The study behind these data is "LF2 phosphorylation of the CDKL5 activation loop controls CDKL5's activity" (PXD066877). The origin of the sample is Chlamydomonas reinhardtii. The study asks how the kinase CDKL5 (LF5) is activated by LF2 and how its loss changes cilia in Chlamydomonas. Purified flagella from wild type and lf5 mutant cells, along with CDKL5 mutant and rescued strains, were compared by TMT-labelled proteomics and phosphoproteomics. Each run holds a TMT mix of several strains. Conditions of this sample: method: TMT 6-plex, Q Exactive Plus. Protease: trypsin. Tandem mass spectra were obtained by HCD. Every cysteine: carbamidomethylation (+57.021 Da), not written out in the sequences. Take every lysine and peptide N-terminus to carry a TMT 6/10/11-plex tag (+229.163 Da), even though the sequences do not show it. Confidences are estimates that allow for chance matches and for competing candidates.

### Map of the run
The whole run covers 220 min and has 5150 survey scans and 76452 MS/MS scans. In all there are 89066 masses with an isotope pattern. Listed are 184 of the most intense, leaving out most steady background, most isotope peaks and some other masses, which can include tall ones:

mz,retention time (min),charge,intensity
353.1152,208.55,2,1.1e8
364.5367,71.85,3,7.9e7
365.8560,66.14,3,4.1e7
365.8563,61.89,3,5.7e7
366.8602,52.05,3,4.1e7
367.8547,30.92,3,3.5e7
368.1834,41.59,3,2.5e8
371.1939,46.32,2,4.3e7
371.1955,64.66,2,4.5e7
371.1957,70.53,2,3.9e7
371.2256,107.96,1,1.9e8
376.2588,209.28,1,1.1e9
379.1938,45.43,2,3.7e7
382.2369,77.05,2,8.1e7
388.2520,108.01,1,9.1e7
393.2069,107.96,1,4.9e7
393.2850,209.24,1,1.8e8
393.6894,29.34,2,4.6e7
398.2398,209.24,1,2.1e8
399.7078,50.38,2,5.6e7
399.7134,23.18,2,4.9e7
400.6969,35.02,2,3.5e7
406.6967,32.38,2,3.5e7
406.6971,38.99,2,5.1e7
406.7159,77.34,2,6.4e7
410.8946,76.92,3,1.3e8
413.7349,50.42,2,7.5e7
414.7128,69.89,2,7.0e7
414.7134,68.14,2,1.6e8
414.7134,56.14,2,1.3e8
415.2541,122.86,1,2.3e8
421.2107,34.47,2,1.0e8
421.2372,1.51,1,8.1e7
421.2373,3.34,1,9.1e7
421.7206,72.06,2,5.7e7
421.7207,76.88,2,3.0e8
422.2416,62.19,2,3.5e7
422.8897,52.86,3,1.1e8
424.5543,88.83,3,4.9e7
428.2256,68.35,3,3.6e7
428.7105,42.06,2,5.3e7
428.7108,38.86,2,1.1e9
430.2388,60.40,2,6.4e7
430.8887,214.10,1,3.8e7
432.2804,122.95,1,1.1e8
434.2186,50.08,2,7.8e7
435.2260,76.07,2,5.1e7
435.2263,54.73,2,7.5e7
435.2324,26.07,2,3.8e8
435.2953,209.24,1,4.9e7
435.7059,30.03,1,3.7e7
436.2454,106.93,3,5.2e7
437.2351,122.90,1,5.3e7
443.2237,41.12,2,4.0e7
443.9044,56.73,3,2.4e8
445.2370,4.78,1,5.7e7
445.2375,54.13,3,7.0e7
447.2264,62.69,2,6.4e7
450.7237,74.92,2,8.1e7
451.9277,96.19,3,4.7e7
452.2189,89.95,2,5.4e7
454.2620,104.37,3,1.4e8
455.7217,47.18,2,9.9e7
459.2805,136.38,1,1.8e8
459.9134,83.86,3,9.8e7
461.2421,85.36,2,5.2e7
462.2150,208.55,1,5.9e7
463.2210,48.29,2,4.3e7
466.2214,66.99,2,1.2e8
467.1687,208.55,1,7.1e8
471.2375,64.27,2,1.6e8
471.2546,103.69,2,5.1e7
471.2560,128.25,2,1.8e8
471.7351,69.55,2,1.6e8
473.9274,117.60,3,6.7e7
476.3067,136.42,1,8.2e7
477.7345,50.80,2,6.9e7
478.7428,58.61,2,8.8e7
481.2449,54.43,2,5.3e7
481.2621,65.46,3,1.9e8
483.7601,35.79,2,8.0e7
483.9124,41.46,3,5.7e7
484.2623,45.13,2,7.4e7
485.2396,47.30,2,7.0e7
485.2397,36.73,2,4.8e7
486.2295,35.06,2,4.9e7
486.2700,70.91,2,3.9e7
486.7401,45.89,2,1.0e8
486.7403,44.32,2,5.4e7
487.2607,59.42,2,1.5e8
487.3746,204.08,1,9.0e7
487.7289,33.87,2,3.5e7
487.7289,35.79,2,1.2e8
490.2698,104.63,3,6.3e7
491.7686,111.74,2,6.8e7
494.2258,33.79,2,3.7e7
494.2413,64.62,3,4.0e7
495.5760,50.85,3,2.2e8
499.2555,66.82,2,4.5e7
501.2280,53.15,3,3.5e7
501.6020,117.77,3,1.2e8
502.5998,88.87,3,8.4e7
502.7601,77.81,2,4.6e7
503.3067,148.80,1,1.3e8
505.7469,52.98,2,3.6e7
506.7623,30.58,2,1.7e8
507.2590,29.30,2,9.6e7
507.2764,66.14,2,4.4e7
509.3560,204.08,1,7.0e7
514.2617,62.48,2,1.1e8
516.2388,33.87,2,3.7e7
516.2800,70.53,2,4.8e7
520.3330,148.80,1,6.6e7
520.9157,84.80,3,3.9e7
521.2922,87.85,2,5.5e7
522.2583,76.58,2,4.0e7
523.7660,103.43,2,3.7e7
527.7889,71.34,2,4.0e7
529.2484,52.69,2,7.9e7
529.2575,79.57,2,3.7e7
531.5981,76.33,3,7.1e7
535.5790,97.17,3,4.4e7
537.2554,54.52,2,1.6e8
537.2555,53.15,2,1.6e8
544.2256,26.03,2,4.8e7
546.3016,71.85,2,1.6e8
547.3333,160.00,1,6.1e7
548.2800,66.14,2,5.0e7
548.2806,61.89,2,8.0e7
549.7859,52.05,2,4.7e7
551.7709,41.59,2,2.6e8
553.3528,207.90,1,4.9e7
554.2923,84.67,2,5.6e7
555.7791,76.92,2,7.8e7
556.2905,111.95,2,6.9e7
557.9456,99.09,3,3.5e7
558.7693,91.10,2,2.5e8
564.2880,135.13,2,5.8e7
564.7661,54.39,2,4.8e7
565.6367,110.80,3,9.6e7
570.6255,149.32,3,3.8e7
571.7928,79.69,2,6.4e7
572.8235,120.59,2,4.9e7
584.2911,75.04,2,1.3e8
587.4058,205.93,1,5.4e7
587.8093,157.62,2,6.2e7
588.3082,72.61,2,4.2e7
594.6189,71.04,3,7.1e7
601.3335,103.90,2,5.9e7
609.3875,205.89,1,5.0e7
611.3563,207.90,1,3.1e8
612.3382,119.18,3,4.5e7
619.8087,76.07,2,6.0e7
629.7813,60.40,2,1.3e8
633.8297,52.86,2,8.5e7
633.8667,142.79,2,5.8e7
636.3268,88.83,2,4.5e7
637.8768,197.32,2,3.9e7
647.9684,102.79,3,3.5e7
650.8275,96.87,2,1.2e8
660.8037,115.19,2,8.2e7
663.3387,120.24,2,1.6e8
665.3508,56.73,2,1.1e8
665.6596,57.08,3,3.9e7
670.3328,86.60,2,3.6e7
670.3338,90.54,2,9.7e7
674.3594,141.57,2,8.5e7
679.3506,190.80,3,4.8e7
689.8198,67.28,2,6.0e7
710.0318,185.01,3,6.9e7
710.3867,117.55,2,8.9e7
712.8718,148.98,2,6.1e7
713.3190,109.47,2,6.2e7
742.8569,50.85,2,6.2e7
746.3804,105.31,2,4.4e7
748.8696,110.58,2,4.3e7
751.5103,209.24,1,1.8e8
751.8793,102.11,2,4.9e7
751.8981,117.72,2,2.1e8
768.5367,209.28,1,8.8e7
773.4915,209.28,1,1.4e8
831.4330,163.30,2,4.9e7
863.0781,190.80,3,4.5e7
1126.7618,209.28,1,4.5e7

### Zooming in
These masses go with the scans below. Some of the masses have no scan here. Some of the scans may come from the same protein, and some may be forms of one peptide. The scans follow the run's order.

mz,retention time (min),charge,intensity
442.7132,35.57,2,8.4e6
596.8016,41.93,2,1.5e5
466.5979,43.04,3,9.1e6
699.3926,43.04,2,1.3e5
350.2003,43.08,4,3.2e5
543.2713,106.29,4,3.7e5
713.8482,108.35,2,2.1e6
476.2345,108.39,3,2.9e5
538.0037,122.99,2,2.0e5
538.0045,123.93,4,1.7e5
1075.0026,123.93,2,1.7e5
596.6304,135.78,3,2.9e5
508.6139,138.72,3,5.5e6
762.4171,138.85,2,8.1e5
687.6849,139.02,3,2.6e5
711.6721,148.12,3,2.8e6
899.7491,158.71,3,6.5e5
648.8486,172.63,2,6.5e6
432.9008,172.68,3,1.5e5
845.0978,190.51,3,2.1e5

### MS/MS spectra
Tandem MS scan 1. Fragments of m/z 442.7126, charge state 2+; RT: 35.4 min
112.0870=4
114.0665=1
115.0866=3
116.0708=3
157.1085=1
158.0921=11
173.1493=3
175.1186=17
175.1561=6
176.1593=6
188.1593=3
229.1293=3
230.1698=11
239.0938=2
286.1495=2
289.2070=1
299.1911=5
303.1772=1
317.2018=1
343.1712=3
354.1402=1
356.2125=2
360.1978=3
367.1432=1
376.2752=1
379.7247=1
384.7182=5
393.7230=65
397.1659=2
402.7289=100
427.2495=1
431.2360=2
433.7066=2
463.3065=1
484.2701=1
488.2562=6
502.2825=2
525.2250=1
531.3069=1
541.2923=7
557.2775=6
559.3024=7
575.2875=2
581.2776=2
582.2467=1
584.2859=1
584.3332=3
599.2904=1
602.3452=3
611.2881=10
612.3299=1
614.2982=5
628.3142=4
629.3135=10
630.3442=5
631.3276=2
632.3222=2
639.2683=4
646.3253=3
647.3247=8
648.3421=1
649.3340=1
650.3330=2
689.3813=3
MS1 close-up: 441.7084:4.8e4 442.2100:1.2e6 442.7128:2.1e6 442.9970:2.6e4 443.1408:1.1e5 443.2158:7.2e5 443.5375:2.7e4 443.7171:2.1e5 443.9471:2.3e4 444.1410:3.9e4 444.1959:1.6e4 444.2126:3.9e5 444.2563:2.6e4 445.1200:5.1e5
Peak assignments: 175.1186 (y1+ +R); 303.1772 (y3+ +GA); 360.1978 (y4+ +G); 431.2360 (y5+ +A); 488.2562 (y6+ +G); 397.1659 (b1+ +S[+79.9663]); 525.2250 (b3+ +GA); 582.2467 (b4+ +G); 639.2683 (b5+ +G); 157.1085 (y1-H2O+); 158.0921 (y1-NH3+); 229.1293 (y2-NH3+); 286.1495 (y3-NH3+); 343.1712 (y4-NH3+); 356.2125 (b2-H3PO4+); 427.2495 (b3-H3PO4+); 484.2701 (b4-H3PO4+); 541.2923 (b5-H3PO4+); 612.3299 (b6-H3PO4+); 393.7230 (precursor-H3PO4++); 433.7066 (precursor-H2O++); 112.0870 (Imm-R-NH3); 230.1698 (cleaved tag)
Potential peptides:
1. S[+79.9663]GAGGAR - 99%

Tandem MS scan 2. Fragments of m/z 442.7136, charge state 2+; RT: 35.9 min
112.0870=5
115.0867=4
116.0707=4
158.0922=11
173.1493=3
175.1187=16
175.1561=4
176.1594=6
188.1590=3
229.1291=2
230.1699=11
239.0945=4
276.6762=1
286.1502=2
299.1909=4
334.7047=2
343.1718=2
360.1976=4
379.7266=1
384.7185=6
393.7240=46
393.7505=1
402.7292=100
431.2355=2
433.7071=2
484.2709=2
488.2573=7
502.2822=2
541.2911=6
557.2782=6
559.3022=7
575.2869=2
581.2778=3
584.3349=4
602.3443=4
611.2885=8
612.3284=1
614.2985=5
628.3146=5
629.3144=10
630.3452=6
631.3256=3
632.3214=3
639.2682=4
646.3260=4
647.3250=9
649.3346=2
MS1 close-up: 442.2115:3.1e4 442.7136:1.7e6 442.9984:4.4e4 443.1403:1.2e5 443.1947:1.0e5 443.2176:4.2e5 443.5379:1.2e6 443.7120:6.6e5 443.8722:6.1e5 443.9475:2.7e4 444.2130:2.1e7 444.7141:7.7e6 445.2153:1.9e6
The same precursor as scan 1. Recurring here: that scan's b5+, y1+, y4+, y5+ and y6+.
Peak assignments: 175.1187 (y1+ +R); 360.1976 (y4+ +GGA); 431.2355 (y5+ +A); 488.2573 (y6+ +G); 639.2682 (b5+); 158.0922 (y1-NH3+); 229.1291 (y2-NH3+); 286.1502 (y3-NH3+); 343.1718 (y4-NH3+); 484.2709 (b4-H3PO4+); 541.2911 (b5-H3PO4+); 612.3284 (b6-H3PO4+); 393.7240 (precursor-H3PO4++); 433.7071 (precursor-H2O++); 112.0870 (Imm-R-NH3); 230.1699 (cleaved tag)
Potential peptides:
1. S[+79.9663]GAGGAR - 99%

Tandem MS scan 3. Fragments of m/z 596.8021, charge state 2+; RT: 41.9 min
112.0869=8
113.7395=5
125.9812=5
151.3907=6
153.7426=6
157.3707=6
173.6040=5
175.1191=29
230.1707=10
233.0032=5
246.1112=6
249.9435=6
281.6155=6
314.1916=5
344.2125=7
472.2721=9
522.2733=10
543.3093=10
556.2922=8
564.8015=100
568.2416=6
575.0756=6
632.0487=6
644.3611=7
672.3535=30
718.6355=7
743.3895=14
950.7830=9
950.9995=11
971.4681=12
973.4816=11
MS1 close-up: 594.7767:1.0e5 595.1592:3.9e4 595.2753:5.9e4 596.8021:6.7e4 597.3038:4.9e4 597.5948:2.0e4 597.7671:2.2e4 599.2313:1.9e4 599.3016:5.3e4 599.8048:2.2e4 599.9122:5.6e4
Peak assignments: 175.1191 (y1+ +R); 344.2125 (b1+ +N); 472.2721 (b2+ +Q); 543.3093 (b3+ +A); 672.3535 (b4+ +E); 743.3895 (b5+ +A); 644.3611 (a4+); 564.8015 (precursor-CH4SO++); 112.0869 (Imm-R-NH3); 230.1707 (cleaved tag)
Potential peptides:
1. NQAEAM[+15.9949]QR - 99%

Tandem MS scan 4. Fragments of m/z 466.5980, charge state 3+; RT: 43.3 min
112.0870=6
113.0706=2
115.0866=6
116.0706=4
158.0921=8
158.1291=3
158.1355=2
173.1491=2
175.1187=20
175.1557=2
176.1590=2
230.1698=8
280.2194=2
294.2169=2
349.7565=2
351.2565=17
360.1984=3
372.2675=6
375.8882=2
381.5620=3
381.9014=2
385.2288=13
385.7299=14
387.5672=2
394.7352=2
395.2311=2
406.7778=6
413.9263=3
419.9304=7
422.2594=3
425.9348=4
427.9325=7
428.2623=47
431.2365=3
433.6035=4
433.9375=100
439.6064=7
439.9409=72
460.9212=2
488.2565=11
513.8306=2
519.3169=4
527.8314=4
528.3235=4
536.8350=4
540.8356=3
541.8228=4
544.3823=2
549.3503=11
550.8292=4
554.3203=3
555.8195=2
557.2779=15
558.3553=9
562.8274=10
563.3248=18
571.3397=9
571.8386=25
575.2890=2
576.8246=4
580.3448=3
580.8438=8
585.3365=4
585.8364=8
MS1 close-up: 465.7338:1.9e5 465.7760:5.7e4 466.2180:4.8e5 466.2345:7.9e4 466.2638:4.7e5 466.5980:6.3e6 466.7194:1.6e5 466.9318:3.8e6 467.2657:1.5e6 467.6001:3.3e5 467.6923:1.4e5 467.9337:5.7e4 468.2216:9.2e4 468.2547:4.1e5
Relative to scan 2, this peptide measures about 513.36 Da heavier. Recurring here: that scan's y1+, y4+, y5+ and y6+.
Peak assignments: 175.1187 (y1+ +R); 360.1984 (y4+ +GGA); 431.2365 (y5+ +A); 488.2565 (y6+ +G); 294.2169 (b1++ +K); 372.2675 (b2++ +R); 158.0921 (y1-NH3+); 557.2779 (y7-H3PO4+); 406.7778 (b3-H3PO4++); 527.8314 (b7-H3PO4++); 433.9375 (precursor-H3PO4+++); 460.9212 (precursor-NH3+++); 112.0870 (Imm-R-NH3); 230.1698 (cleaved tag)
Potential peptides:
1. KRS[+79.9663]GAGGAR - 99%

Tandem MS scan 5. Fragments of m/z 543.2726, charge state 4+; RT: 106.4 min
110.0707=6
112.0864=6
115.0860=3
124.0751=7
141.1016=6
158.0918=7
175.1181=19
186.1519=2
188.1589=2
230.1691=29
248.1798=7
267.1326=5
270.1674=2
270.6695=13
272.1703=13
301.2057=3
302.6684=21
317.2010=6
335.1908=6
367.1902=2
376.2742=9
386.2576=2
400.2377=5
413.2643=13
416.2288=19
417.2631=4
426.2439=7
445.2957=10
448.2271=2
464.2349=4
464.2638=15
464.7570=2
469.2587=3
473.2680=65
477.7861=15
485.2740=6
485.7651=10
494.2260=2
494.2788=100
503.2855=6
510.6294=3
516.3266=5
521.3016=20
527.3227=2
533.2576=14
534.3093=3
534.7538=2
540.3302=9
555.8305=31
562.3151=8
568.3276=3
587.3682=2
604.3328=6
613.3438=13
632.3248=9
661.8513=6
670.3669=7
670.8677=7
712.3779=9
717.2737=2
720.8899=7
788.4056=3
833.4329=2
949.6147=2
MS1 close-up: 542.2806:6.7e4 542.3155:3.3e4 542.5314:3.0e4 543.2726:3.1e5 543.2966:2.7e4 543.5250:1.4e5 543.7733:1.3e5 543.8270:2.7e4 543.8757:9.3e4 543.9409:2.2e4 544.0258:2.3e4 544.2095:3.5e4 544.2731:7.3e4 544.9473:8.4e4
Peak assignments: 175.1181 (y1+ +R); 413.2643 (y5++); 477.7861 (y6++ +E); 527.3227 (y7++ +V); 555.8305 (y8++ +G); 613.3438 (y9++ +D); 670.3669 (y10++ +N); 720.8899 (y11++ +T); 317.2010 (b1+ +S); 464.2349 (b2+ +M[+15.9949]); 158.0918 (y1-NH3+); 604.3328 (y9-H2O++); 661.8513 (y10-NH3++); 712.3779 (y11-NH3++); 400.2377 (b2-CH4SO+); 533.2576 (b3-H3PO4+); 632.3248 (b4-H3PO4+); 110.0707 (Imm-H); 112.0864 (Imm-R-NH3); 230.1691 (cleaved tag); 670.8677 (y10++ 13C)
Potential peptides:
1. SM[+15.9949]S[+79.9663]VTNDGVEGVHKR - 98%

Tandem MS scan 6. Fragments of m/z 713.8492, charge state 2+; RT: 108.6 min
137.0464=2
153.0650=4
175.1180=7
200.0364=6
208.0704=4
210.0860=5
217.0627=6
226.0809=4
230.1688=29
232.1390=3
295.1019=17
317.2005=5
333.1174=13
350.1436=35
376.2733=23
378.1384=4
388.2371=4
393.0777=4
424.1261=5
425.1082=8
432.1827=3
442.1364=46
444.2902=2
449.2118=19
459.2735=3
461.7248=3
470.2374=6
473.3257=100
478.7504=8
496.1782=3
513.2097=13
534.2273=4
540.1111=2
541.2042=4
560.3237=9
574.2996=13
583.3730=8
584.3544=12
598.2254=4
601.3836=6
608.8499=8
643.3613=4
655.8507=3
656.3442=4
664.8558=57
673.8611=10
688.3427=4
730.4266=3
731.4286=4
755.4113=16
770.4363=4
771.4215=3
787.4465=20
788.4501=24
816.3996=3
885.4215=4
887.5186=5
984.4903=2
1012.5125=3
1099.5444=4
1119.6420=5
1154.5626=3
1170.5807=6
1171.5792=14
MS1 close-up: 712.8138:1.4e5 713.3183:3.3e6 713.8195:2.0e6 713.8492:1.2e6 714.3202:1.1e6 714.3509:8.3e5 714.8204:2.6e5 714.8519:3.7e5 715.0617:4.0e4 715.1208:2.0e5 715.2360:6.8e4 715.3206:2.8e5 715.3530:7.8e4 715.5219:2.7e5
Peak assignments: 175.1180 (y1+ +R); 232.1390 (y2+ +G); 444.2902 (y4+ +VL); 317.2005 (b1+ +S); 388.2371 (b2+ +A); 459.2735 (b3+ +A); 574.2996 (b4+ +D); 688.3427 (b5+ +N); 816.3996 (b6+ +Q); 755.4113 (y7-H3PO4+); 1012.5125 (y10-H3PO4+); 885.4215 (b7-H3PO4+); 984.4903 (b8-H3PO4+); 664.8558 (precursor-H3PO4++); 230.1688 (cleaved tag)
Potential peptides:
1. SAADNQS[+79.9663]VLGR - 99%

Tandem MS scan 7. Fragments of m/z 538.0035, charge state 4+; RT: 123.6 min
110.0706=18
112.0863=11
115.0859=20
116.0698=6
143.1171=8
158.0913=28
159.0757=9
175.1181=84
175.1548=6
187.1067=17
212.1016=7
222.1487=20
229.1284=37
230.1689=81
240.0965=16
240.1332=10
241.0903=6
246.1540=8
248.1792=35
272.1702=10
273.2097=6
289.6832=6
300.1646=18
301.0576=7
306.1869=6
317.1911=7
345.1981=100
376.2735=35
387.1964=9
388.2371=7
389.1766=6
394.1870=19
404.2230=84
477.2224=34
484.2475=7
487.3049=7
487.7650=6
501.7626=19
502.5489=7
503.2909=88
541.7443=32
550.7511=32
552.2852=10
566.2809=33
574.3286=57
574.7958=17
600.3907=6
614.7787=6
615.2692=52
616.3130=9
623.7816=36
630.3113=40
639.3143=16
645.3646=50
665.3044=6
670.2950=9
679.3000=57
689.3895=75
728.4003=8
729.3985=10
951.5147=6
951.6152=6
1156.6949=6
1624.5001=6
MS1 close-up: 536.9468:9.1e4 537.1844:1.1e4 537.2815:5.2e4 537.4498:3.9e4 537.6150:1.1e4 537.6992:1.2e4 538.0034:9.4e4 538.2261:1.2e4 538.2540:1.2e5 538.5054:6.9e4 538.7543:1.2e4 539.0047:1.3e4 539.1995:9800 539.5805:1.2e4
Peak assignments: 175.1181 (y1+ +R); 246.1540 (y2+ +A); 317.1911 (y3+ +A); 404.2230 (y4+ +S); 503.2909 (y5+ +V); 574.3286 (y6+ +A); 645.3646 (y7+ +A); 222.1487 (b2++ +GR); 394.1870 (b4++ +YT[+79.9663]); 550.7511 (b7++ +PSE); 615.2692 (b8++ +E); 679.3000 (b9++ +Q); 158.0913 (y1-NH3+); 229.1284 (y2-NH3+); 300.1646 (y3-NH3+); 387.1964 (y4-NH3+); 728.4003 (y8-CH4SO+); 689.3895 (b4-H3PO4+); 345.1981 (b4-H3PO4++); 477.2224 (b6-H2O++); 501.7626 (b7-H3PO4++); 541.7443 (b7-H2O++); 566.2809 (b8-H3PO4++); 630.3113 (b9-H3PO4++); 670.2950 (b9-H2O++); 159.0757 (int SA); 187.1067 (int VS); 112.0863 (Imm-R-NH3); 230.1689 (cleaved tag)
Potential peptides:
1. GRYT[+79.9663]PSEEQM[+15.9949]AAVSAAR - 99%

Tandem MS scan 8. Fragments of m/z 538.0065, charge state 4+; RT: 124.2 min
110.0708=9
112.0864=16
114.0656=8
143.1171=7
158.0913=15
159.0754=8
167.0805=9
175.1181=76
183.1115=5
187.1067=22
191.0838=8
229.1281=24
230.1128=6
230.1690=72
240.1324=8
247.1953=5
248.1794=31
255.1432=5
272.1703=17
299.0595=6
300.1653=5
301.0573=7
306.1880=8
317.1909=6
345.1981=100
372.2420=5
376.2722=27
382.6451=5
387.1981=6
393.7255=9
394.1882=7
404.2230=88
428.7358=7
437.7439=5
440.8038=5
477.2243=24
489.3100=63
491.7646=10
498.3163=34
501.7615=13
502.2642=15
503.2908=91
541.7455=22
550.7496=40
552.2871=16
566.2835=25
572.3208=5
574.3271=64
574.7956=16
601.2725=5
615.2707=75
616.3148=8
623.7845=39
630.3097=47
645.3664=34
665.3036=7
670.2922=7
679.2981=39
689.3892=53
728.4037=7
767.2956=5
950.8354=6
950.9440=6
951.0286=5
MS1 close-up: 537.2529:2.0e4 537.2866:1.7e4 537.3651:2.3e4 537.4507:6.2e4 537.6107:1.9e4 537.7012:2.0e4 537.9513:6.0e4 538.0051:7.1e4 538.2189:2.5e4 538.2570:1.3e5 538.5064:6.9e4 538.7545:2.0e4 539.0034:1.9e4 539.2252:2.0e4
The same precursor as scan 7. Shared peaks include that scan's b8++, b9++, y1+, y3+, y4+, y5+, y6+ and y7+.
Peak assignments: 175.1181 (y1+ +R); 317.1909 (y3+ +AA); 404.2230 (y4+ +S); 503.2908 (y5+ +V); 574.3271 (y6+ +A); 645.3664 (y7+ +A); 394.1882 (b4++); 550.7496 (b7++ +PSE); 615.2707 (b8++ +E); 679.2981 (b9++ +Q); 158.0913 (y1-NH3+); 229.1281 (y2-NH3+); 300.1653 (y3-NH3+); 387.1981 (y4-NH3+); 728.4037 (y8-CH4SO+); 689.3892 (b4-H3PO4+); 345.1981 (b4-H3PO4++); 393.7255 (b5-H3PO4++); 477.2243 (b6-H2O++); 501.7615 (b7-H3PO4++); 541.7455 (b7-H2O++); 566.2835 (b8-H3PO4++); 630.3097 (b9-H3PO4++); 670.2922 (b9-H2O++); 159.0754 (int SA); 187.1067 (int VS); 230.1128 (int SAA); 112.0864 (Imm-R-NH3); 230.1690 (cleaved tag); 502.2642 (b7-H3PO4++ 13C)
Potential peptides:
1. GRYT[+79.9663]PSEEQM[+15.9949]AAVSAAR - 99%

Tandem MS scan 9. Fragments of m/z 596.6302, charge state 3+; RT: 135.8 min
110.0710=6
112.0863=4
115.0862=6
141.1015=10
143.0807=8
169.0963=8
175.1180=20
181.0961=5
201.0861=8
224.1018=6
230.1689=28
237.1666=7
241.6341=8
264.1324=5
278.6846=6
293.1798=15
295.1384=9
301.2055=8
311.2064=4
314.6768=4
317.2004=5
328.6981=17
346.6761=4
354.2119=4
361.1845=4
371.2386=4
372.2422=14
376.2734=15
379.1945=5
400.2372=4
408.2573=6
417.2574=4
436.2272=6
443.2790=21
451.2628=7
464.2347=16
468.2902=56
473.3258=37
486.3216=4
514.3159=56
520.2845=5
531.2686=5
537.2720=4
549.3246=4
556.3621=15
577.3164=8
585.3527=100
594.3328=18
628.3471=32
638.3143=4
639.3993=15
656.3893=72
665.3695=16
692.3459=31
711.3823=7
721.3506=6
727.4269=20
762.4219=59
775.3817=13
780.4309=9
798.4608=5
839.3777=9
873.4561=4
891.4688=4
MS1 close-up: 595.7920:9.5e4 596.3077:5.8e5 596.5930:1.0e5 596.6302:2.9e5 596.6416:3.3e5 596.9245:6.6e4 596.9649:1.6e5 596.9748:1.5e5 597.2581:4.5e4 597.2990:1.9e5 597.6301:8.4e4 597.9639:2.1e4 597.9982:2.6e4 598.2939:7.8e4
Peak assignments: 376.2734 (y1+ +K); 473.3258 (y2+ +P); 237.1666 (y2++); 317.2004 (b1+ +S); 464.2347 (b2+ +M[+15.9949]); 577.3164 (b3+ +L); 692.3459 (b4+ +D); 839.3777 (b5+ +M[+15.9949]); 556.3621 (y3-H3PO4+); 278.6846 (y3-H3PO4++); 400.2372 (b2-CH4SO+); 628.3471 (b4-CH4SO+); 775.3817 (b5-CH4SO+); 549.3246 (a3+); 230.1689 (cleaved tag)
Potential peptides:
1. SM[+15.9949]LDM[+15.9949]PPTT[+79.9663]PK - 98%

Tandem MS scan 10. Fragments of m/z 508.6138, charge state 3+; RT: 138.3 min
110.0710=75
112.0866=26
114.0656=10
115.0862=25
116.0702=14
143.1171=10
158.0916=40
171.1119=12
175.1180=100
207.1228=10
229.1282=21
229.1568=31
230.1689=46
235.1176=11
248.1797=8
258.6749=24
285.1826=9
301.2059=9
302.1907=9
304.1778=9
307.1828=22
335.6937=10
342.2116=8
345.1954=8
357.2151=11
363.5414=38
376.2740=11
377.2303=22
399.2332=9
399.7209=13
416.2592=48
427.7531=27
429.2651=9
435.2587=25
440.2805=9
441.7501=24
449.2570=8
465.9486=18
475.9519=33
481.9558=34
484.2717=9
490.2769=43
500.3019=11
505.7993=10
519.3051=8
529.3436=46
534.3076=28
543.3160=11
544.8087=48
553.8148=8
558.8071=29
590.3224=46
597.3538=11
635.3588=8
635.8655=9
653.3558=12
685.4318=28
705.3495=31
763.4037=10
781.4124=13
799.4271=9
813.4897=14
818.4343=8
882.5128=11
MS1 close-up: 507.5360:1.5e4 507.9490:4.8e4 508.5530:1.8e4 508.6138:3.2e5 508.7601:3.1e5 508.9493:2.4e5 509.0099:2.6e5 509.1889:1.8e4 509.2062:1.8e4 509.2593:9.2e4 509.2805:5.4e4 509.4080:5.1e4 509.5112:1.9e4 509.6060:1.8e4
Peak assignments: 175.1180 (y1+ +R); 416.2592 (y4+ +GLA); 529.3436 (y5+ +L); 685.4318 (y7+ +GV); 813.4897 (y9+ +GA); 301.2059 (b1+ +A); 229.1568 (b2++ +R); 158.0916 (y1-NH3+); 229.1282 (y2-NH3+); 342.2116 (y3-NH3+); 399.2332 (y4-NH3+); 882.5128 (y10-H3PO4+); 440.2805 (b2-NH3+); 307.1828 (b4-H3PO4++); 335.6937 (b5-H3PO4++); 399.7209 (b7-H3PO4++); 449.2570 (b8-H3PO4++); 505.7993 (b9-H3PO4++); 534.3076 (b10-H3PO4++); 475.9519 (precursor-H3PO4+++); 112.0866 (Imm-R-NH3); 230.1689 (cleaved tag)
Potential peptides:
1. ARSS[+79.9663]GAGVLGLAR - 75%
2. ARS[+79.9663]SGAGVLGLAR - 20%
The site of the modification is ambiguous.

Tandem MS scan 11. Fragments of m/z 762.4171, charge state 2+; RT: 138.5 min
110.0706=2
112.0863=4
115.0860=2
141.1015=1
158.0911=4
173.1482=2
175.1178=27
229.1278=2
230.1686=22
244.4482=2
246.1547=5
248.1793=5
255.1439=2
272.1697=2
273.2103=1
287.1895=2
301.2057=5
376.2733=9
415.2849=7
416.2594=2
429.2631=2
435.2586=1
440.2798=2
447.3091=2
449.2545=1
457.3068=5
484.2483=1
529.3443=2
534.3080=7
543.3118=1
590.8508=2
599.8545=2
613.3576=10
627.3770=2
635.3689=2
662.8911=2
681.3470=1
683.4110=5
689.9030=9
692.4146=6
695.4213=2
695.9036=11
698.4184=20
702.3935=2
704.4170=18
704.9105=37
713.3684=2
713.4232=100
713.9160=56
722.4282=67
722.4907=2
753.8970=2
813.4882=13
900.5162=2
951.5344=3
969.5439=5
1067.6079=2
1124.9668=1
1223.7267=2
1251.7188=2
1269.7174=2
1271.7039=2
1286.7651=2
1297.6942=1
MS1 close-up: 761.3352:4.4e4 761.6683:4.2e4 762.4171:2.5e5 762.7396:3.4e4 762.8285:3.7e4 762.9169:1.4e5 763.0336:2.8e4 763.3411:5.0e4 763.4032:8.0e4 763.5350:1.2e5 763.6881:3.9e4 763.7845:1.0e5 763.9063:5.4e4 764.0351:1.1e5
Peak assignments: 175.1178 (y1+ +R); 246.1547 (y2+ +A); 416.2594 (y4+ +GL); 529.3443 (y5+ +L); 813.4882 (y9+); 900.5162 (y10+ +S); 301.2057 (b1+ +A); 457.3068 (b2+ +R); 158.0911 (y1-NH3+); 229.1278 (y2-NH3+); 969.5439 (y11-H3PO4+); 440.2798 (b2-NH3+); 613.3576 (b4-H3PO4+); 449.2545 (b8-H3PO4++); 1067.6079 (b10-H3PO4+); 534.3080 (b10-H3PO4++); 590.8508 (b11-H3PO4++); 1251.7188 (b12-H3PO4+); 273.2103 (a1+); 713.4232 (precursor-H3PO4++); 753.8970 (precursor-NH3++); 112.0863 (Imm-R-NH3); 230.1686 (cleaved tag)
Potential peptides:
1. ARS[+79.9663]SGAGVLGLAR - 75%
2. ARSS[+79.9663]GAGVLGLAR - 20%
The site of the modification is ambiguous.

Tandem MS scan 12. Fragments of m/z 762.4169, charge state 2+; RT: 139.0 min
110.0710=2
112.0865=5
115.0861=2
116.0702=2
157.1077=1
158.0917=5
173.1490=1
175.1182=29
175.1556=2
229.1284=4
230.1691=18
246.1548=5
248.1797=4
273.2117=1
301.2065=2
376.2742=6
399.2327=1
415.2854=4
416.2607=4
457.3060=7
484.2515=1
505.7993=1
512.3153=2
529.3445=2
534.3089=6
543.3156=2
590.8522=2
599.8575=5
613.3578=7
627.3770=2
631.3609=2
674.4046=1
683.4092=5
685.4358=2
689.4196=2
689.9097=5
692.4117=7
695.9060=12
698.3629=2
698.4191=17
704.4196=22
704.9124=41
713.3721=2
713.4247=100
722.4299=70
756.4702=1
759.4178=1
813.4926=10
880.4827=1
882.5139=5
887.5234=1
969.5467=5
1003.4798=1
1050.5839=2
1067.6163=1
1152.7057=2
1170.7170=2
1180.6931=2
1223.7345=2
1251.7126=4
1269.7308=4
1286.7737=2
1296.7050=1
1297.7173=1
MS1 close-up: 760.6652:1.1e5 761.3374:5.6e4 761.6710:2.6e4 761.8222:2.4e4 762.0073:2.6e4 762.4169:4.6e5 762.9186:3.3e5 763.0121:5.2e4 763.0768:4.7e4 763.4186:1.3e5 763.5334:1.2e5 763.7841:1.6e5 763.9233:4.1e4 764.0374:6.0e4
Peak assignments: 175.1182 (y1+ +R); 246.1548 (y2+ +A); 416.2607 (y4+ +GL); 529.3445 (y5+ +L); 685.4358 (y7+ +GV); 756.4702 (y8+ +A); 813.4926 (y9+ +G); 301.2065 (b1+ +A); 457.3060 (b2+ +R); 157.1077 (y1-H2O+); 158.0917 (y1-NH3+); 229.1284 (y2-NH3+); 399.2327 (y4-NH3+); 512.3153 (y5-NH3+); 882.5139 (y10-H3PO4+); 969.5467 (y11-H3PO4+); 613.3578 (b4-H3PO4+); 505.7993 (b9-H3PO4++); 1067.6163 (b10-H3PO4+); 534.3089 (b10-H3PO4++); 1180.6931 (b11-H3PO4+); 590.8522 (b11-H3PO4++); 273.2117 (a1+); 713.4247 (precursor-H3PO4++); 112.0865 (Imm-R-NH3); 230.1691 (cleaved tag)
Potential peptides:
1. ARSS[+79.9663]GAGVLGLAR - 90%
2. ARS[+79.9663]SGAGVLGLAR - 10%
The site of the modification is ambiguous.

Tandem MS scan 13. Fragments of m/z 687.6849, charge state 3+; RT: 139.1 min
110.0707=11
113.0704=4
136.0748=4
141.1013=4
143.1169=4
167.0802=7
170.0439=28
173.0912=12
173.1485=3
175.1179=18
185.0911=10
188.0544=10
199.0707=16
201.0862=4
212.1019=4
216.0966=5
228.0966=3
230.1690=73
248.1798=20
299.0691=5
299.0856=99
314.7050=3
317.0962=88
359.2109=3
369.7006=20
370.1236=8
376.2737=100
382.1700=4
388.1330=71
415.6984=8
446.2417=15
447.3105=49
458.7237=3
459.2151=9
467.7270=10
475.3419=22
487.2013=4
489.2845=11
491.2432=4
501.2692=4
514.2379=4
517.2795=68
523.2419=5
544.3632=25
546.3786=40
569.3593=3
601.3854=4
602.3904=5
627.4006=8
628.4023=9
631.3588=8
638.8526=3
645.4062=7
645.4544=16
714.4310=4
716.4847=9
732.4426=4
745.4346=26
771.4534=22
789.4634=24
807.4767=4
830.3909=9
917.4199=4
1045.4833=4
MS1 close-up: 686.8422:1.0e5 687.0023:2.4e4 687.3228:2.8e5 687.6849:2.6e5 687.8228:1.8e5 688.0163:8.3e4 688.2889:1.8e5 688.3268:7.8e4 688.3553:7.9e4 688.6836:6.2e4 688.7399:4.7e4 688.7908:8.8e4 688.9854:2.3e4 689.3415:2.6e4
Peak assignments: 376.2737 (y1+ +K); 447.3105 (y2+ +A); 546.3786 (y3+ +V); 716.4847 (y5+ +AV); 359.2109 (b1+ +E); 446.2417 (b2+ +S); 517.2795 (b3+ +A); 830.3909 (b6-H3PO4+); 917.4199 (b7-H3PO4+); 1045.4833 (b8-H3PO4+); 489.2845 (a3+); 230.1690 (cleaved tag)
Potential peptides:
1. ESAPS[+79.9663]M[+15.9949]SQTTAVVAK - 95%

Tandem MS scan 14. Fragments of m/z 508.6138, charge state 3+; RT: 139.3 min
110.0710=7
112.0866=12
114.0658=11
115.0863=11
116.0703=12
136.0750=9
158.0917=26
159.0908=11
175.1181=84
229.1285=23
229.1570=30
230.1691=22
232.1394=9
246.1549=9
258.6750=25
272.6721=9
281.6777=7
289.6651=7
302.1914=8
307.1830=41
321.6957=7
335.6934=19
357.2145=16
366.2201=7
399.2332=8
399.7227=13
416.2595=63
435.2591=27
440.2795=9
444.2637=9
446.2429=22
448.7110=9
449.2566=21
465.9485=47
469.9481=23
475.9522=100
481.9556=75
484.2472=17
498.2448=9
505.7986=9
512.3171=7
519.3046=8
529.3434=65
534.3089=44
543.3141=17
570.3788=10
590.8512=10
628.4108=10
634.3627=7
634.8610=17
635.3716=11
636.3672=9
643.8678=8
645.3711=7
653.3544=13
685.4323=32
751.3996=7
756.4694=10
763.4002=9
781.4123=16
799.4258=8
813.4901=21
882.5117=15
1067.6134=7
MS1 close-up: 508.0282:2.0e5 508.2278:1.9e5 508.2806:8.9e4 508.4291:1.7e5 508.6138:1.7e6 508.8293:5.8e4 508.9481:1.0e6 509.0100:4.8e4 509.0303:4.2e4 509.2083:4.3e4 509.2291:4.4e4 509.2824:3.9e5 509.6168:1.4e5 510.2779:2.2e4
Same neutral mass as scan 12, in a different charge state and at about the same time. Recurring here: that scan's y1+, y2+, y4+, y5+, y7+, y8+ and y9+.
Peak assignments: 175.1181 (y1+ +R); 246.1549 (y2+ +A); 416.2595 (y4+ +GL); 529.3434 (y5+ +L); 628.4108 (y6+ +V); 685.4323 (y7+ +G); 756.4694 (y8+ +A); 813.4901 (y9+ +G); 229.1570 (b2++ +AR); 272.6721 (b3++ +S); 448.7110 (b7++); 498.2448 (b8++ +V); 158.0917 (y1-NH3+); 229.1285 (y2-NH3+); 399.2332 (y4-NH3+); 512.3171 (y5-NH3+); 882.5117 (y10-H3PO4+); 440.2795 (b2-NH3+); 307.1830 (b4-H3PO4++); 335.6934 (b5-H3PO4++); 399.7227 (b7-H3PO4++); 449.2566 (b8-H3PO4++); 505.7986 (b9-H3PO4++); 1067.6134 (b10-H3PO4+); 534.3089 (b10-H3PO4++); 590.8512 (b11-H3PO4++); 475.9522 (precursor-H3PO4+++); 112.0866 (Imm-R-NH3); 230.1691 (cleaved tag)
Potential peptides:
1. ARSS[+79.9663]GAGVLGLAR - 95%

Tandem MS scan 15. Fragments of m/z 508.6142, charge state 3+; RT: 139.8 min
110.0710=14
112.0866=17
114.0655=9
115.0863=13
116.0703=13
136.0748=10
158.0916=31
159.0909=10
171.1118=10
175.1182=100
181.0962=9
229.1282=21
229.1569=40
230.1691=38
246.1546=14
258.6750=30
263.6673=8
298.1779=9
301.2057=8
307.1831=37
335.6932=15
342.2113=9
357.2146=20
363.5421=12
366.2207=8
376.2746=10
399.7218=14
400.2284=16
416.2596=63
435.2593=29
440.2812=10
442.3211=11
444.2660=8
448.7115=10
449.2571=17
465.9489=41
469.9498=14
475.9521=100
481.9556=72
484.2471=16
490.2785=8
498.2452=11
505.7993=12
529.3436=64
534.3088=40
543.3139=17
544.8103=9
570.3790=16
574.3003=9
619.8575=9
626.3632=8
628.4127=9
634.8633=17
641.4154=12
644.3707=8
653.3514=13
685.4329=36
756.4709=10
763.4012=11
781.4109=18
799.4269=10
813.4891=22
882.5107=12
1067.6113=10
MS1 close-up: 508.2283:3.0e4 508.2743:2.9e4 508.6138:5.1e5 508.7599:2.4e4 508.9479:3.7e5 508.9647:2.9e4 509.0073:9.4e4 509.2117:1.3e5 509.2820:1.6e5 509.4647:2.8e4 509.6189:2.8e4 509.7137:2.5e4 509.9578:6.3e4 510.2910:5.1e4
Same precursor as scan 14. A modification may sit on another residue here, which would move the fragments between the two sites. The peaks in common include scan 14's y1+, y2+, y4+, y5+, y6+, y7+, y8+ and y9+.
Peak assignments: 175.1182 (y1+ +R); 246.1546 (y2+ +A); 416.2596 (y4+ +GL); 529.3436 (y5+ +L); 628.4127 (y6+ +V); 685.4329 (y7+ +G); 756.4709 (y8+ +A); 813.4891 (y9+ +G); 301.2057 (b1+ +A); 229.1569 (b2++ +R); 448.7115 (b7++); 498.2452 (b8++ +V); 158.0916 (y1-NH3+); 229.1282 (y2-NH3+); 342.2113 (y3-NH3+); 882.5107 (y10-H2O+); 440.2812 (b2-NH3+); 263.6673 (b3-H3PO4++); 307.1831 (b4-H3PO4++); 335.6932 (b5-H3PO4++); 399.7218 (b7-H3PO4++); 449.2571 (b8-H3PO4++); 505.7993 (b9-H3PO4++); 1067.6113 (b10-H3PO4+); 534.3088 (b10-H3PO4++); 626.3632 (b12-H3PO4++); 475.9521 (precursor-H3PO4+++); 171.1118 (int LG); 112.0866 (Imm-R-NH3); 230.1691 (cleaved tag)
Potential peptides:
1. ARS[+79.9663]SGAGVLGLAR - 60%
2. ARSS[+79.9663]GAGVLGLAR - 40%
The site of the modification is ambiguous.

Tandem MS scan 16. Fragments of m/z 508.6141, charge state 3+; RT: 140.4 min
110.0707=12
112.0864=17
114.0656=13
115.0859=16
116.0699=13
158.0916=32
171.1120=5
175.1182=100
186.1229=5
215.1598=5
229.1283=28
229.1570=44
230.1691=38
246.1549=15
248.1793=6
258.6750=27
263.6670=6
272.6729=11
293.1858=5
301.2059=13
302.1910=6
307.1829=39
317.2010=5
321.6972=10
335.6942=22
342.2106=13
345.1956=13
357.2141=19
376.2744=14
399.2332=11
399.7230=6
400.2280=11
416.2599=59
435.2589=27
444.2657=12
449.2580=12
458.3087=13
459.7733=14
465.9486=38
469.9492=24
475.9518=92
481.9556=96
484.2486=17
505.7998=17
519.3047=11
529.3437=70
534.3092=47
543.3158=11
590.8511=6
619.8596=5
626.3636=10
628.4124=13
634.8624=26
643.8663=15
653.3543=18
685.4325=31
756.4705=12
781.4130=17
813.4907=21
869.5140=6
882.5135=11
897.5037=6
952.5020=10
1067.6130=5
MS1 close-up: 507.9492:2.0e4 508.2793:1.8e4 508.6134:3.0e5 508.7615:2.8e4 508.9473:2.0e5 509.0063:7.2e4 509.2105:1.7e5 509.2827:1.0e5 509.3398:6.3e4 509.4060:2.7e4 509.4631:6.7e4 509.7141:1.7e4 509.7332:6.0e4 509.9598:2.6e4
The same precursor as scan 14. Recurring here: scan 14's y1+, y2+, y4+, y5+, y6+, y7+, y8+ and y9+.
Peak assignments: 175.1182 (y1+ +R); 246.1549 (y2+ +A); 416.2599 (y4+ +GL); 529.3437 (y5+ +L); 628.4124 (y6+ +V); 685.4325 (y7+ +G); 756.4705 (y8+ +A); 813.4907 (y9+ +G); 301.2059 (b1+ +A); 229.1570 (b2++ +R); 272.6729 (b3++ +S); 158.0916 (y1-NH3+); 229.1283 (y2-NH3+); 342.2106 (y3-NH3+); 399.2332 (y4-NH3+); 882.5135 (y10-H3PO4+); 263.6670 (b3-H2O++); 307.1829 (b4-H3PO4++); 335.6942 (b5-H3PO4++); 399.7230 (b7-H3PO4++); 897.5037 (b8-H3PO4+); 449.2580 (b8-H3PO4++); 505.7998 (b9-H3PO4++); 1067.6130 (b10-H3PO4+); 534.3092 (b10-H3PO4++); 590.8511 (b11-H3PO4++); 626.3636 (b12-H3PO4++); 475.9518 (precursor-H3PO4+++); 171.1120 (int LG); 112.0864 (Imm-R-NH3); 230.1691 (cleaved tag)
Potential peptides:
1. ARSS[+79.9663]GAGVLGLAR - 75%
2. ARS[+79.9663]SGAGVLGLAR - 25%
The site of the modification is ambiguous.

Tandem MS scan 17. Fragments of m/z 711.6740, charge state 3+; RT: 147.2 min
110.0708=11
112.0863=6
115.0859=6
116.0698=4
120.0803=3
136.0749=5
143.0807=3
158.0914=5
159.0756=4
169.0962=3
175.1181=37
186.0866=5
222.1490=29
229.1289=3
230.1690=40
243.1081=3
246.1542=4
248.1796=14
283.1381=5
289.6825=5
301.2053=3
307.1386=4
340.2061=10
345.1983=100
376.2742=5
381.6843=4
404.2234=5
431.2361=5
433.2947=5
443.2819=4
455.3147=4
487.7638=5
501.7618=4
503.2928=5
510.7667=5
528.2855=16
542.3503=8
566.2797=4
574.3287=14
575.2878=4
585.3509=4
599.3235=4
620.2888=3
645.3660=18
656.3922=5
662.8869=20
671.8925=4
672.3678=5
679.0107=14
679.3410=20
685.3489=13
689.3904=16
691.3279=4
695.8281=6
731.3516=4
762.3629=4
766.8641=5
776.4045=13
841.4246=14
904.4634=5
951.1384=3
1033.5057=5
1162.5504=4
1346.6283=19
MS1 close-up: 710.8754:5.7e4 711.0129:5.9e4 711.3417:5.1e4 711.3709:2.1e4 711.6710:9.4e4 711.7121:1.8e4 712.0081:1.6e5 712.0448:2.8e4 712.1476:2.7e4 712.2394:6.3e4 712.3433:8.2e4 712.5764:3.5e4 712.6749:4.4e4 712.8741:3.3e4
Against scan 7, this peptide measures about 15.98 Da lighter. Recurring here: scan 7's b2++, y1+, y2+, y4+, y5+, y6+ and y7+.
Peak assignments: 175.1181 (y1+ +R); 246.1542 (y2+ +A); 404.2234 (y4+ +SA); 503.2928 (y5+ +V); 574.3287 (y6+ +A); 645.3660 (y7+ +A); 776.4045 (y8+ +M); 904.4634 (y9+ +Q); 1033.5057 (y10+ +E); 1162.5504 (y11+ +E); 1346.6283 (y13+ +PS); 222.1490 (b2++ +GR); 158.0914 (y1-NH3+); 229.1289 (y2-NH3+); 689.3904 (b4-H3PO4+); 345.1983 (b4-H3PO4++); 501.7618 (b7-H3PO4++); 566.2797 (b8-H3PO4++); 695.8281 (b10-H3PO4++); 731.3516 (b11-H3PO4++); 766.8641 (b12-H3PO4++); 679.0107 (precursor-H3PO4+++); 115.0859 (int AA-CO); 143.0807 (int AA); 159.0756 (int SA); 112.0863 (Imm-R-NH3); 136.0749 (Imm-Y); 230.1690 (cleaved tag); 679.3410 (precursor-H3PO4+++ 13C)
Potential peptides:
1. GRYT[+79.9663]PSEEQMAAVSAAR - 99%

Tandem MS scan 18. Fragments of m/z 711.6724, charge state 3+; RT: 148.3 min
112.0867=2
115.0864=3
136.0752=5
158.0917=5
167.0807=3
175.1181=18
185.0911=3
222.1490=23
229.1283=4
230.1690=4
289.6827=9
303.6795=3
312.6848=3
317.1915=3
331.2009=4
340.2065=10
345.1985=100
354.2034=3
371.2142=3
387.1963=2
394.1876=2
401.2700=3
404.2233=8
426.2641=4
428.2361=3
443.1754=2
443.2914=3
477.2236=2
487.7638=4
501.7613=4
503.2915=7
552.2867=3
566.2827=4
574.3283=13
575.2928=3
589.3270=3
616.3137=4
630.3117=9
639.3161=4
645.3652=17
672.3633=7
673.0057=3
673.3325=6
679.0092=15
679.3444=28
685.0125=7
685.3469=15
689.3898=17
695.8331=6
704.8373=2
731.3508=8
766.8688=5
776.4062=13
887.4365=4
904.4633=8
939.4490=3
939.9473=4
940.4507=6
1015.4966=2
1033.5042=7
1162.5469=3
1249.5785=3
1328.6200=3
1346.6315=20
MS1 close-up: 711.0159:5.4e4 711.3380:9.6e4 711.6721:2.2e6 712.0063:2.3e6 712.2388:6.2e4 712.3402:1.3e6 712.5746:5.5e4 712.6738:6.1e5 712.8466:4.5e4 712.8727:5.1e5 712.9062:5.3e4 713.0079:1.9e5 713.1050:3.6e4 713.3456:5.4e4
Same precursor as scan 17. The peaks in common include scan 17's y5+, y6+, y7+, y8+, y9+, y10+, y11+ and y13+.
Peak assignments: 175.1181 (y1+ +R); 317.1915 (y3+ +AA); 404.2233 (y4+ +S); 503.2915 (y5+ +V); 574.3283 (y6+ +A); 645.3652 (y7+ +A); 776.4062 (y8+ +M); 904.4633 (y9+ +Q); 1033.5042 (y10+ +E); 1162.5469 (y11+ +E); 1249.5785 (y12+ +S); 1346.6315 (y13+ +P); 443.2914 (b2+ +GR); 222.1490 (b2++); 303.6795 (b3++ +Y); 394.1876 (b4++ +T[+79.9663]); 158.0917 (y1-NH3+); 229.1283 (y2-NH3+); 387.1963 (y4-NH3+); 887.4365 (y9-NH3+); 1015.4966 (y10-H2O+); 1328.6200 (y13-H2O+); 426.2641 (b2-NH3+); 589.3270 (b3-NH3+); 689.3898 (b4-H3PO4+); 345.1985 (b4-H3PO4++); 477.2236 (b6-H2O++); 501.7613 (b7-H3PO4++); 566.2827 (b8-H3PO4++); 630.3117 (b9-H3PO4++); 695.8331 (b10-H3PO4++); 731.3508 (b11-H3PO4++); 766.8688 (b12-H3PO4++); 679.0092 (precursor-H3PO4+++); 167.0807 (int PS-H2O); 185.0911 (int PS); 443.1754 (int PSEE); 112.0867 (Imm-R-NH3); 136.0752 (Imm-Y); 230.1690 (cleaved tag); 679.3444 (precursor-H3PO4+++ 13C)
Potential peptides:
1. GRYT[+79.9663]PSEEQMAAVSAAR - 99%

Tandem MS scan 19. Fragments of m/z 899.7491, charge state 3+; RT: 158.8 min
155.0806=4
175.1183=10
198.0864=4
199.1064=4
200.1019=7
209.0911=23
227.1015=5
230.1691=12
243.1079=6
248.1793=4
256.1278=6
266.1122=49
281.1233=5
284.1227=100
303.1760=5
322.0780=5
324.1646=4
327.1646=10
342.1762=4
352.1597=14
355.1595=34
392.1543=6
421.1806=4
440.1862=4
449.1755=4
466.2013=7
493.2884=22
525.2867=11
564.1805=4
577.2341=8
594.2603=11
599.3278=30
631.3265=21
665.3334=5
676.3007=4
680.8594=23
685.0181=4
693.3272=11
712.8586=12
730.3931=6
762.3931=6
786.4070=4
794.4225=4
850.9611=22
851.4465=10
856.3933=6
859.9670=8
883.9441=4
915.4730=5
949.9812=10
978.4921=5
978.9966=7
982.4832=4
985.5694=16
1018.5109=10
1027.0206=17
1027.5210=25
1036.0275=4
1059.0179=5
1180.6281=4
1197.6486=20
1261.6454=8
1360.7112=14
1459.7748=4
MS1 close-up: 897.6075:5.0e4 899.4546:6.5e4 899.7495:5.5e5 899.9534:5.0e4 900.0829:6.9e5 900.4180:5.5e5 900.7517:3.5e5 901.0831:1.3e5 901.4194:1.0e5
Peak assignments: 175.1183 (y1+ +R); 978.4921 (b8+); 230.1691 (cleaved tag)
Potential peptides:
1. SFTGPGMAAEATGAPT[+79.9663]FGRSTSMR - 15%
2. AY[+79.9663]GGSGSSSSSNFPVSPSGLAQWR picked at isotope +2 - 5%
3. AYGGSGS[+79.9663]SSSSNFPVSPSGLAQWR picked at isotope +2 - 5%

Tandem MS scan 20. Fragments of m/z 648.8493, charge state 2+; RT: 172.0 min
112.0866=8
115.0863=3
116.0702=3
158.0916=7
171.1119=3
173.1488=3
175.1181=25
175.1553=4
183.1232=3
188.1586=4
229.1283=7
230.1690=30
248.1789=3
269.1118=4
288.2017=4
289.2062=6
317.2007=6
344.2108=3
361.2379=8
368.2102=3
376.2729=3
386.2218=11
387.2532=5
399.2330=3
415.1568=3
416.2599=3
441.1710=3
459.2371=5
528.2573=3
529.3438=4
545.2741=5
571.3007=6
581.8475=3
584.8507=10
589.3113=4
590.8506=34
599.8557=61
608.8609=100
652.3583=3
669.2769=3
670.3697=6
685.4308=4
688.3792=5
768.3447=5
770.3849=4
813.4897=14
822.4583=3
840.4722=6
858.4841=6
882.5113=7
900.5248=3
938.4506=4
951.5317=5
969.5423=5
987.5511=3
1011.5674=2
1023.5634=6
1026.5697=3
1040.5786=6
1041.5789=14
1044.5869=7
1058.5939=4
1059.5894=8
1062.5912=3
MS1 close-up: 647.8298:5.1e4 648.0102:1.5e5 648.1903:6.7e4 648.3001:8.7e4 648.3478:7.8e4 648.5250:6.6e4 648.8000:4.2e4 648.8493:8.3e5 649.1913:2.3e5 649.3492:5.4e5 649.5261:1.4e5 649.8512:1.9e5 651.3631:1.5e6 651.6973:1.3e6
Compared with scan 12, the neutral mass is about 227.14 Da lighter. Shared peaks include that scan's y1+, y4+, y5+, y7+ and y9+.
Peak assignments: 175.1181 (y1+ +R); 416.2599 (y4+ +GLA); 529.3438 (y5+ +L); 685.4308 (y7+ +GV); 813.4897 (y9+ +GA); 317.2007 (b1+ +S); 669.2769 (b5+); 768.3447 (b6+ +V); 938.4506 (b8+ +LG); 158.0916 (y1-NH3+); 229.1283 (y2-NH3+); 399.2330 (y4-NH3+); 882.5113 (y10-H3PO4+); 386.2218 (b2-H3PO4+); 571.3007 (b5-H3PO4+); 670.3697 (b6-H3PO4+); 840.4722 (b8-H3PO4+); 289.2062 (a1+); 599.8557 (precursor-H3PO4++); 112.0866 (Imm-R-NH3); 230.1690 (cleaved tag)
Potential peptides:
1. SS[+79.9663]GAGVLGLAR - 95%

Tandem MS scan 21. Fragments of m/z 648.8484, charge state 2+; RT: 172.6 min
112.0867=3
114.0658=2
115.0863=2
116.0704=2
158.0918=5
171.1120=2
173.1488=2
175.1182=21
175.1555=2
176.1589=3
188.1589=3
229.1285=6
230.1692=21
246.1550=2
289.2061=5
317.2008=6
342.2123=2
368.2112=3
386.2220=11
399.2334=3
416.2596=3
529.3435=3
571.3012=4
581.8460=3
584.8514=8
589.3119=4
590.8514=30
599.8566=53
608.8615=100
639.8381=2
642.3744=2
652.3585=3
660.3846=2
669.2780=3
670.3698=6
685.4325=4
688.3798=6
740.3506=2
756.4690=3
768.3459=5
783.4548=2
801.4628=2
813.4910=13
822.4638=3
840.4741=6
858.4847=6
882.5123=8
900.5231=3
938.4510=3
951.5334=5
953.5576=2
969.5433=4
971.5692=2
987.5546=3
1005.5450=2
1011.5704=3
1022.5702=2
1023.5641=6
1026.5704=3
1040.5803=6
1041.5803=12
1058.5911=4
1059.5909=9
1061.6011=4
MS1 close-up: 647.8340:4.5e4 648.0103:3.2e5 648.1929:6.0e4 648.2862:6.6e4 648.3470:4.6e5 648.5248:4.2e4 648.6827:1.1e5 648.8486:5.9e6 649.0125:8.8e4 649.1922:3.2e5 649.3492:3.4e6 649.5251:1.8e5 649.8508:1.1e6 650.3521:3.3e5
Same precursor as scan 20. The peaks in common include scan 20's b5+, b6+, b8+, y1+, y4+, y5+, y7+ and y9+.
Peak assignments: 175.1182 (y1+ +R); 246.1550 (y2+ +A); 416.2596 (y4+ +GL); 529.3435 (y5+ +L); 685.4325 (y7+ +GV); 756.4690 (y8+ +A); 813.4910 (y9+ +G); 317.2008 (b1+ +S); 669.2780 (b5+); 768.3459 (b6+ +V); 938.4510 (b8+ +LG); 158.0918 (y1-NH3+); 229.1285 (y2-NH3+); 342.2123 (y3-NH3+); 399.2334 (y4-NH3+); 882.5123 (y10-H3PO4+); 386.2220 (b2-H3PO4+); 571.3012 (b5-H3PO4+); 670.3698 (b6-H3PO4+); 783.4548 (b7-H3PO4+); 840.4741 (b8-H3PO4+); 953.5576 (b9-H3PO4+); 289.2061 (a1+); 740.3506 (a6+); 599.8566 (precursor-H3PO4++); 639.8381 (precursor-H2O++); 112.0867 (Imm-R-NH3); 230.1692 (cleaved tag)
Potential peptides:
1. SS[+79.9663]GAGVLGLAR - 90%
2. S[+79.9663]SGAGVLGLAR - 5%
The site of the modification is ambiguous.

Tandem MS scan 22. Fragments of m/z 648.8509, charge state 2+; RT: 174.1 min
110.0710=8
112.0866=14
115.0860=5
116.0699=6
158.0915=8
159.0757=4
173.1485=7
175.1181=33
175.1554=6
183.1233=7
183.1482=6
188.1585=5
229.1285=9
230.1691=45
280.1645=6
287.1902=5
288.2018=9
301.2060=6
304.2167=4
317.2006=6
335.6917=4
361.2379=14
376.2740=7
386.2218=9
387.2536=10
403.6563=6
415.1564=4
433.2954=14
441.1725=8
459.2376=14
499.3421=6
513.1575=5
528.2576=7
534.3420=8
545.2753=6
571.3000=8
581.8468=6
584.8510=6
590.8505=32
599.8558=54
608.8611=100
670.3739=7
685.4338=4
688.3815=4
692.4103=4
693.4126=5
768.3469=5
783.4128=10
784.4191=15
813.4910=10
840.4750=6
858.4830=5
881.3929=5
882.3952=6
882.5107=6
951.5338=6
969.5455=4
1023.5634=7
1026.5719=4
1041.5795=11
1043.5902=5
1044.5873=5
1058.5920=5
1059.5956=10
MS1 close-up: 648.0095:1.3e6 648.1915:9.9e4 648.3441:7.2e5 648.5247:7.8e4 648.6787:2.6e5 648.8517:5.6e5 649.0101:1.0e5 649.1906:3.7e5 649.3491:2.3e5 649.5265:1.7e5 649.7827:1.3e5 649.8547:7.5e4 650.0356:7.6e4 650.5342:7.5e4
Same precursor as scan 20, but 2 min later. Shared peaks include scan 20's b1+, b6+, y1+, y7+ and y9+.
Peak assignments: 175.1181 (y1+ +R); 685.4338 (y7+); 813.4910 (y9+ +GA); 317.2006 (b1+ +S); 768.3469 (b6+); 158.0915 (y1-NH3+); 229.1285 (y2-NH3+); 882.5107 (y10-H3PO4+); 386.2218 (b2-H3PO4+); 571.3000 (b5-H3PO4+); 670.3739 (b6-H3PO4+); 840.4750 (b8-H3PO4+); 599.8558 (precursor-H3PO4++); 112.0866 (Imm-R-NH3); 230.1691 (cleaved tag)
Potential peptides:
1. SS[+79.9663]GAGVLGLAR - 98%

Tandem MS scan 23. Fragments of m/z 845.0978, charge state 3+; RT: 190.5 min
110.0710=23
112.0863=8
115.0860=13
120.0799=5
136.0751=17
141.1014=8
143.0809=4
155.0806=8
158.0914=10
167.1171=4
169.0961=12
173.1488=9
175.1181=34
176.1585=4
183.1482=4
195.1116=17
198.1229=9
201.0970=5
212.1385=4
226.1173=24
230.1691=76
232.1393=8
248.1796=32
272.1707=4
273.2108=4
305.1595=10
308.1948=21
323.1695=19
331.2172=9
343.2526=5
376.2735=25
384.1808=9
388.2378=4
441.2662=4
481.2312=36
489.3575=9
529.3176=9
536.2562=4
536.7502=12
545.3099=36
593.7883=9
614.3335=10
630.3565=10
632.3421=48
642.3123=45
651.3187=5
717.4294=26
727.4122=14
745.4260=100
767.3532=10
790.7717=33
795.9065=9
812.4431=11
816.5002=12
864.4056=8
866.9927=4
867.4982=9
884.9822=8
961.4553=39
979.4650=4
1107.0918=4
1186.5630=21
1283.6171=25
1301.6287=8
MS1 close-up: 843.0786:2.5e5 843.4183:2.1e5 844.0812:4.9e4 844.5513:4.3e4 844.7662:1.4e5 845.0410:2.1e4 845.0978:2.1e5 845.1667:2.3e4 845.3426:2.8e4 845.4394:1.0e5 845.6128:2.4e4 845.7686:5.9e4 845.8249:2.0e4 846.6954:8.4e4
Peak assignments: 175.1181 (y1+ +R); 232.1393 (y2+ +G); 331.2172 (b1+ +T); 545.3099 (b3+ +VD); 632.3421 (b4+ +S); 745.4260 (b5+ +L); 158.0914 (y1-NH3+); 767.3532 (y7-H3PO4+); 384.1808 (y7-H3PO4++); 864.4056 (y8-H3PO4+); 961.4553 (y9-H3PO4+); 481.2312 (y9-H3PO4++); 1186.5630 (y11-H3PO4+); 593.7883 (y11-H3PO4++); 1283.6171 (y12-H3PO4+); 642.3123 (y12-H3PO4++); 795.9065 (y15-H3PO4++); 614.3335 (b4-H2O+); 727.4122 (b5-H2O+); 717.4294 (a5+); 167.1171 (int PP-CO); 195.1116 (int PP); 198.1229 (int PQ-CO); 226.1173 (int PQ); 308.1948 (int PPL); 323.1695 (int PPQ); 630.3565 (int PPLPPQ); 110.0710 (Imm-H); 112.0863 (Imm-R-NH3); 230.1691 (cleaved tag)
Potential peptides:
1. TVDSLVPPLPPQPPSHQNS[+79.9663]GR picked at isotope +1 - 40%
2. TVDSLVPPLPPQPPS[+79.9663]HQNSGR picked at isotope +1 - 40%
The site of the modification is ambiguous.

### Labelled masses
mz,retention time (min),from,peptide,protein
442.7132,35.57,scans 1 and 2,S[+79.9663]GAGGAR,MIR domain-containing protein (A0A2K3CTW4)
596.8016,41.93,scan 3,NQAEAM[+15.9949]QR,MIR domain-containing protein (A0A2K3CTW4)
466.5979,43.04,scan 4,KRS[+79.9663]GAGGAR,MIR domain-containing protein (A0A2K3CTW4)
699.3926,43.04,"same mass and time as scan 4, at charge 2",KRS[+79.9663]GAGGAR,MIR domain-containing protein (A0A2K3CTW4)
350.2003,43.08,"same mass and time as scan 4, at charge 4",KRS[+79.9663]GAGGAR,MIR domain-containing protein (A0A2K3CTW4)
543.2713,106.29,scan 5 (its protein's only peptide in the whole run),SM[+15.9949]S[+79.9663]VTNDGVEGVHKR,Serine/threonine-protein phosphatase (A0A2K3E839) (rests on one peptide)
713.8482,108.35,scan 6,SAADNQS[+79.9663]VLGR,MIR domain-containing protein (A0A2K3CTW4)
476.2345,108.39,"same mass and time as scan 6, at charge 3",SAADNQS[+79.9663]VLGR,MIR domain-containing protein (A0A2K3CTW4)
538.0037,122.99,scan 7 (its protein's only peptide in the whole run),GRYT[+79.9663]PSEEQM[+15.9949]AAVSAAR,Centrosomal protein of 104 kDa (A0A2K3D9W0) (rests on one peptide)
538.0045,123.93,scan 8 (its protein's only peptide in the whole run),GRYT[+79.9663]PSEEQM[+15.9949]AAVSAAR,Centrosomal protein of 104 kDa (A0A2K3D9W0) (rests on one peptide)
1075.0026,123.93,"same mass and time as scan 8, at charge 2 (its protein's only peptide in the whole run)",GRYT[+79.9663]PSEEQM[+15.9949]AAVSAAR,Centrosomal protein of 104 kDa (A0A2K3D9W0) (rests on one peptide)
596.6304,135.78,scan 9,SM[+15.9949]LDM[+15.9949]PPTT[+79.9663]PK,MIR domain-containing protein (A0A2K3CTW4)
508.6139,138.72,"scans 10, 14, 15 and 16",ARSS[+79.9663]GAGVLGLAR,MIR domain-containing protein (A0A2K3CTW4)
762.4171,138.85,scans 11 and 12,ARSS[+79.9663]GAGVLGLAR (site uncertain),MIR domain-containing protein (A0A2K3CTW4)
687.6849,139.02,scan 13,ESAPS[+79.9663]M[+15.9949]SQTTAVVAK,MIR domain-containing protein (A0A2K3CTW4)
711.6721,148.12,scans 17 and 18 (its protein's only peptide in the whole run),GRYT[+79.9663]PSEEQMAAVSAAR,Centrosomal protein of 104 kDa (A0A2K3D9W0) (rests on one peptide)
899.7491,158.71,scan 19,SFTGPGMAAEATGAPT[+79.9663]FGRSTSMR (only a guess),-
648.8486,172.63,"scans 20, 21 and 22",SS[+79.9663]GAGVLGLAR,MIR domain-containing protein (A0A2K3CTW4)
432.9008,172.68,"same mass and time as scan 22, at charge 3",SS[+79.9663]GAGVLGLAR,MIR domain-containing protein (A0A2K3CTW4)
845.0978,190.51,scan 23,TVDSLVPPLPPQPPSHQNS[+79.9663]GR picked at isotope +1 (site uncertain),MIR domain-containing protein (A0A2K3CTW4)

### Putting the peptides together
- Scans 1, 2, 3, 4, 6, 9, 10, 11, 12, 13, 14, 15, 16, 20, 21, 22 and 23: 9 peptides of MIR domain-containing protein (CHLRE_16g665450v5, A0A2K3CTW4). These scans cover residues 422-430, 978-988, 1042-1052, 1189-1201, 1570-1577, 1880-1894 and 2205-2225 of its 3210 residues.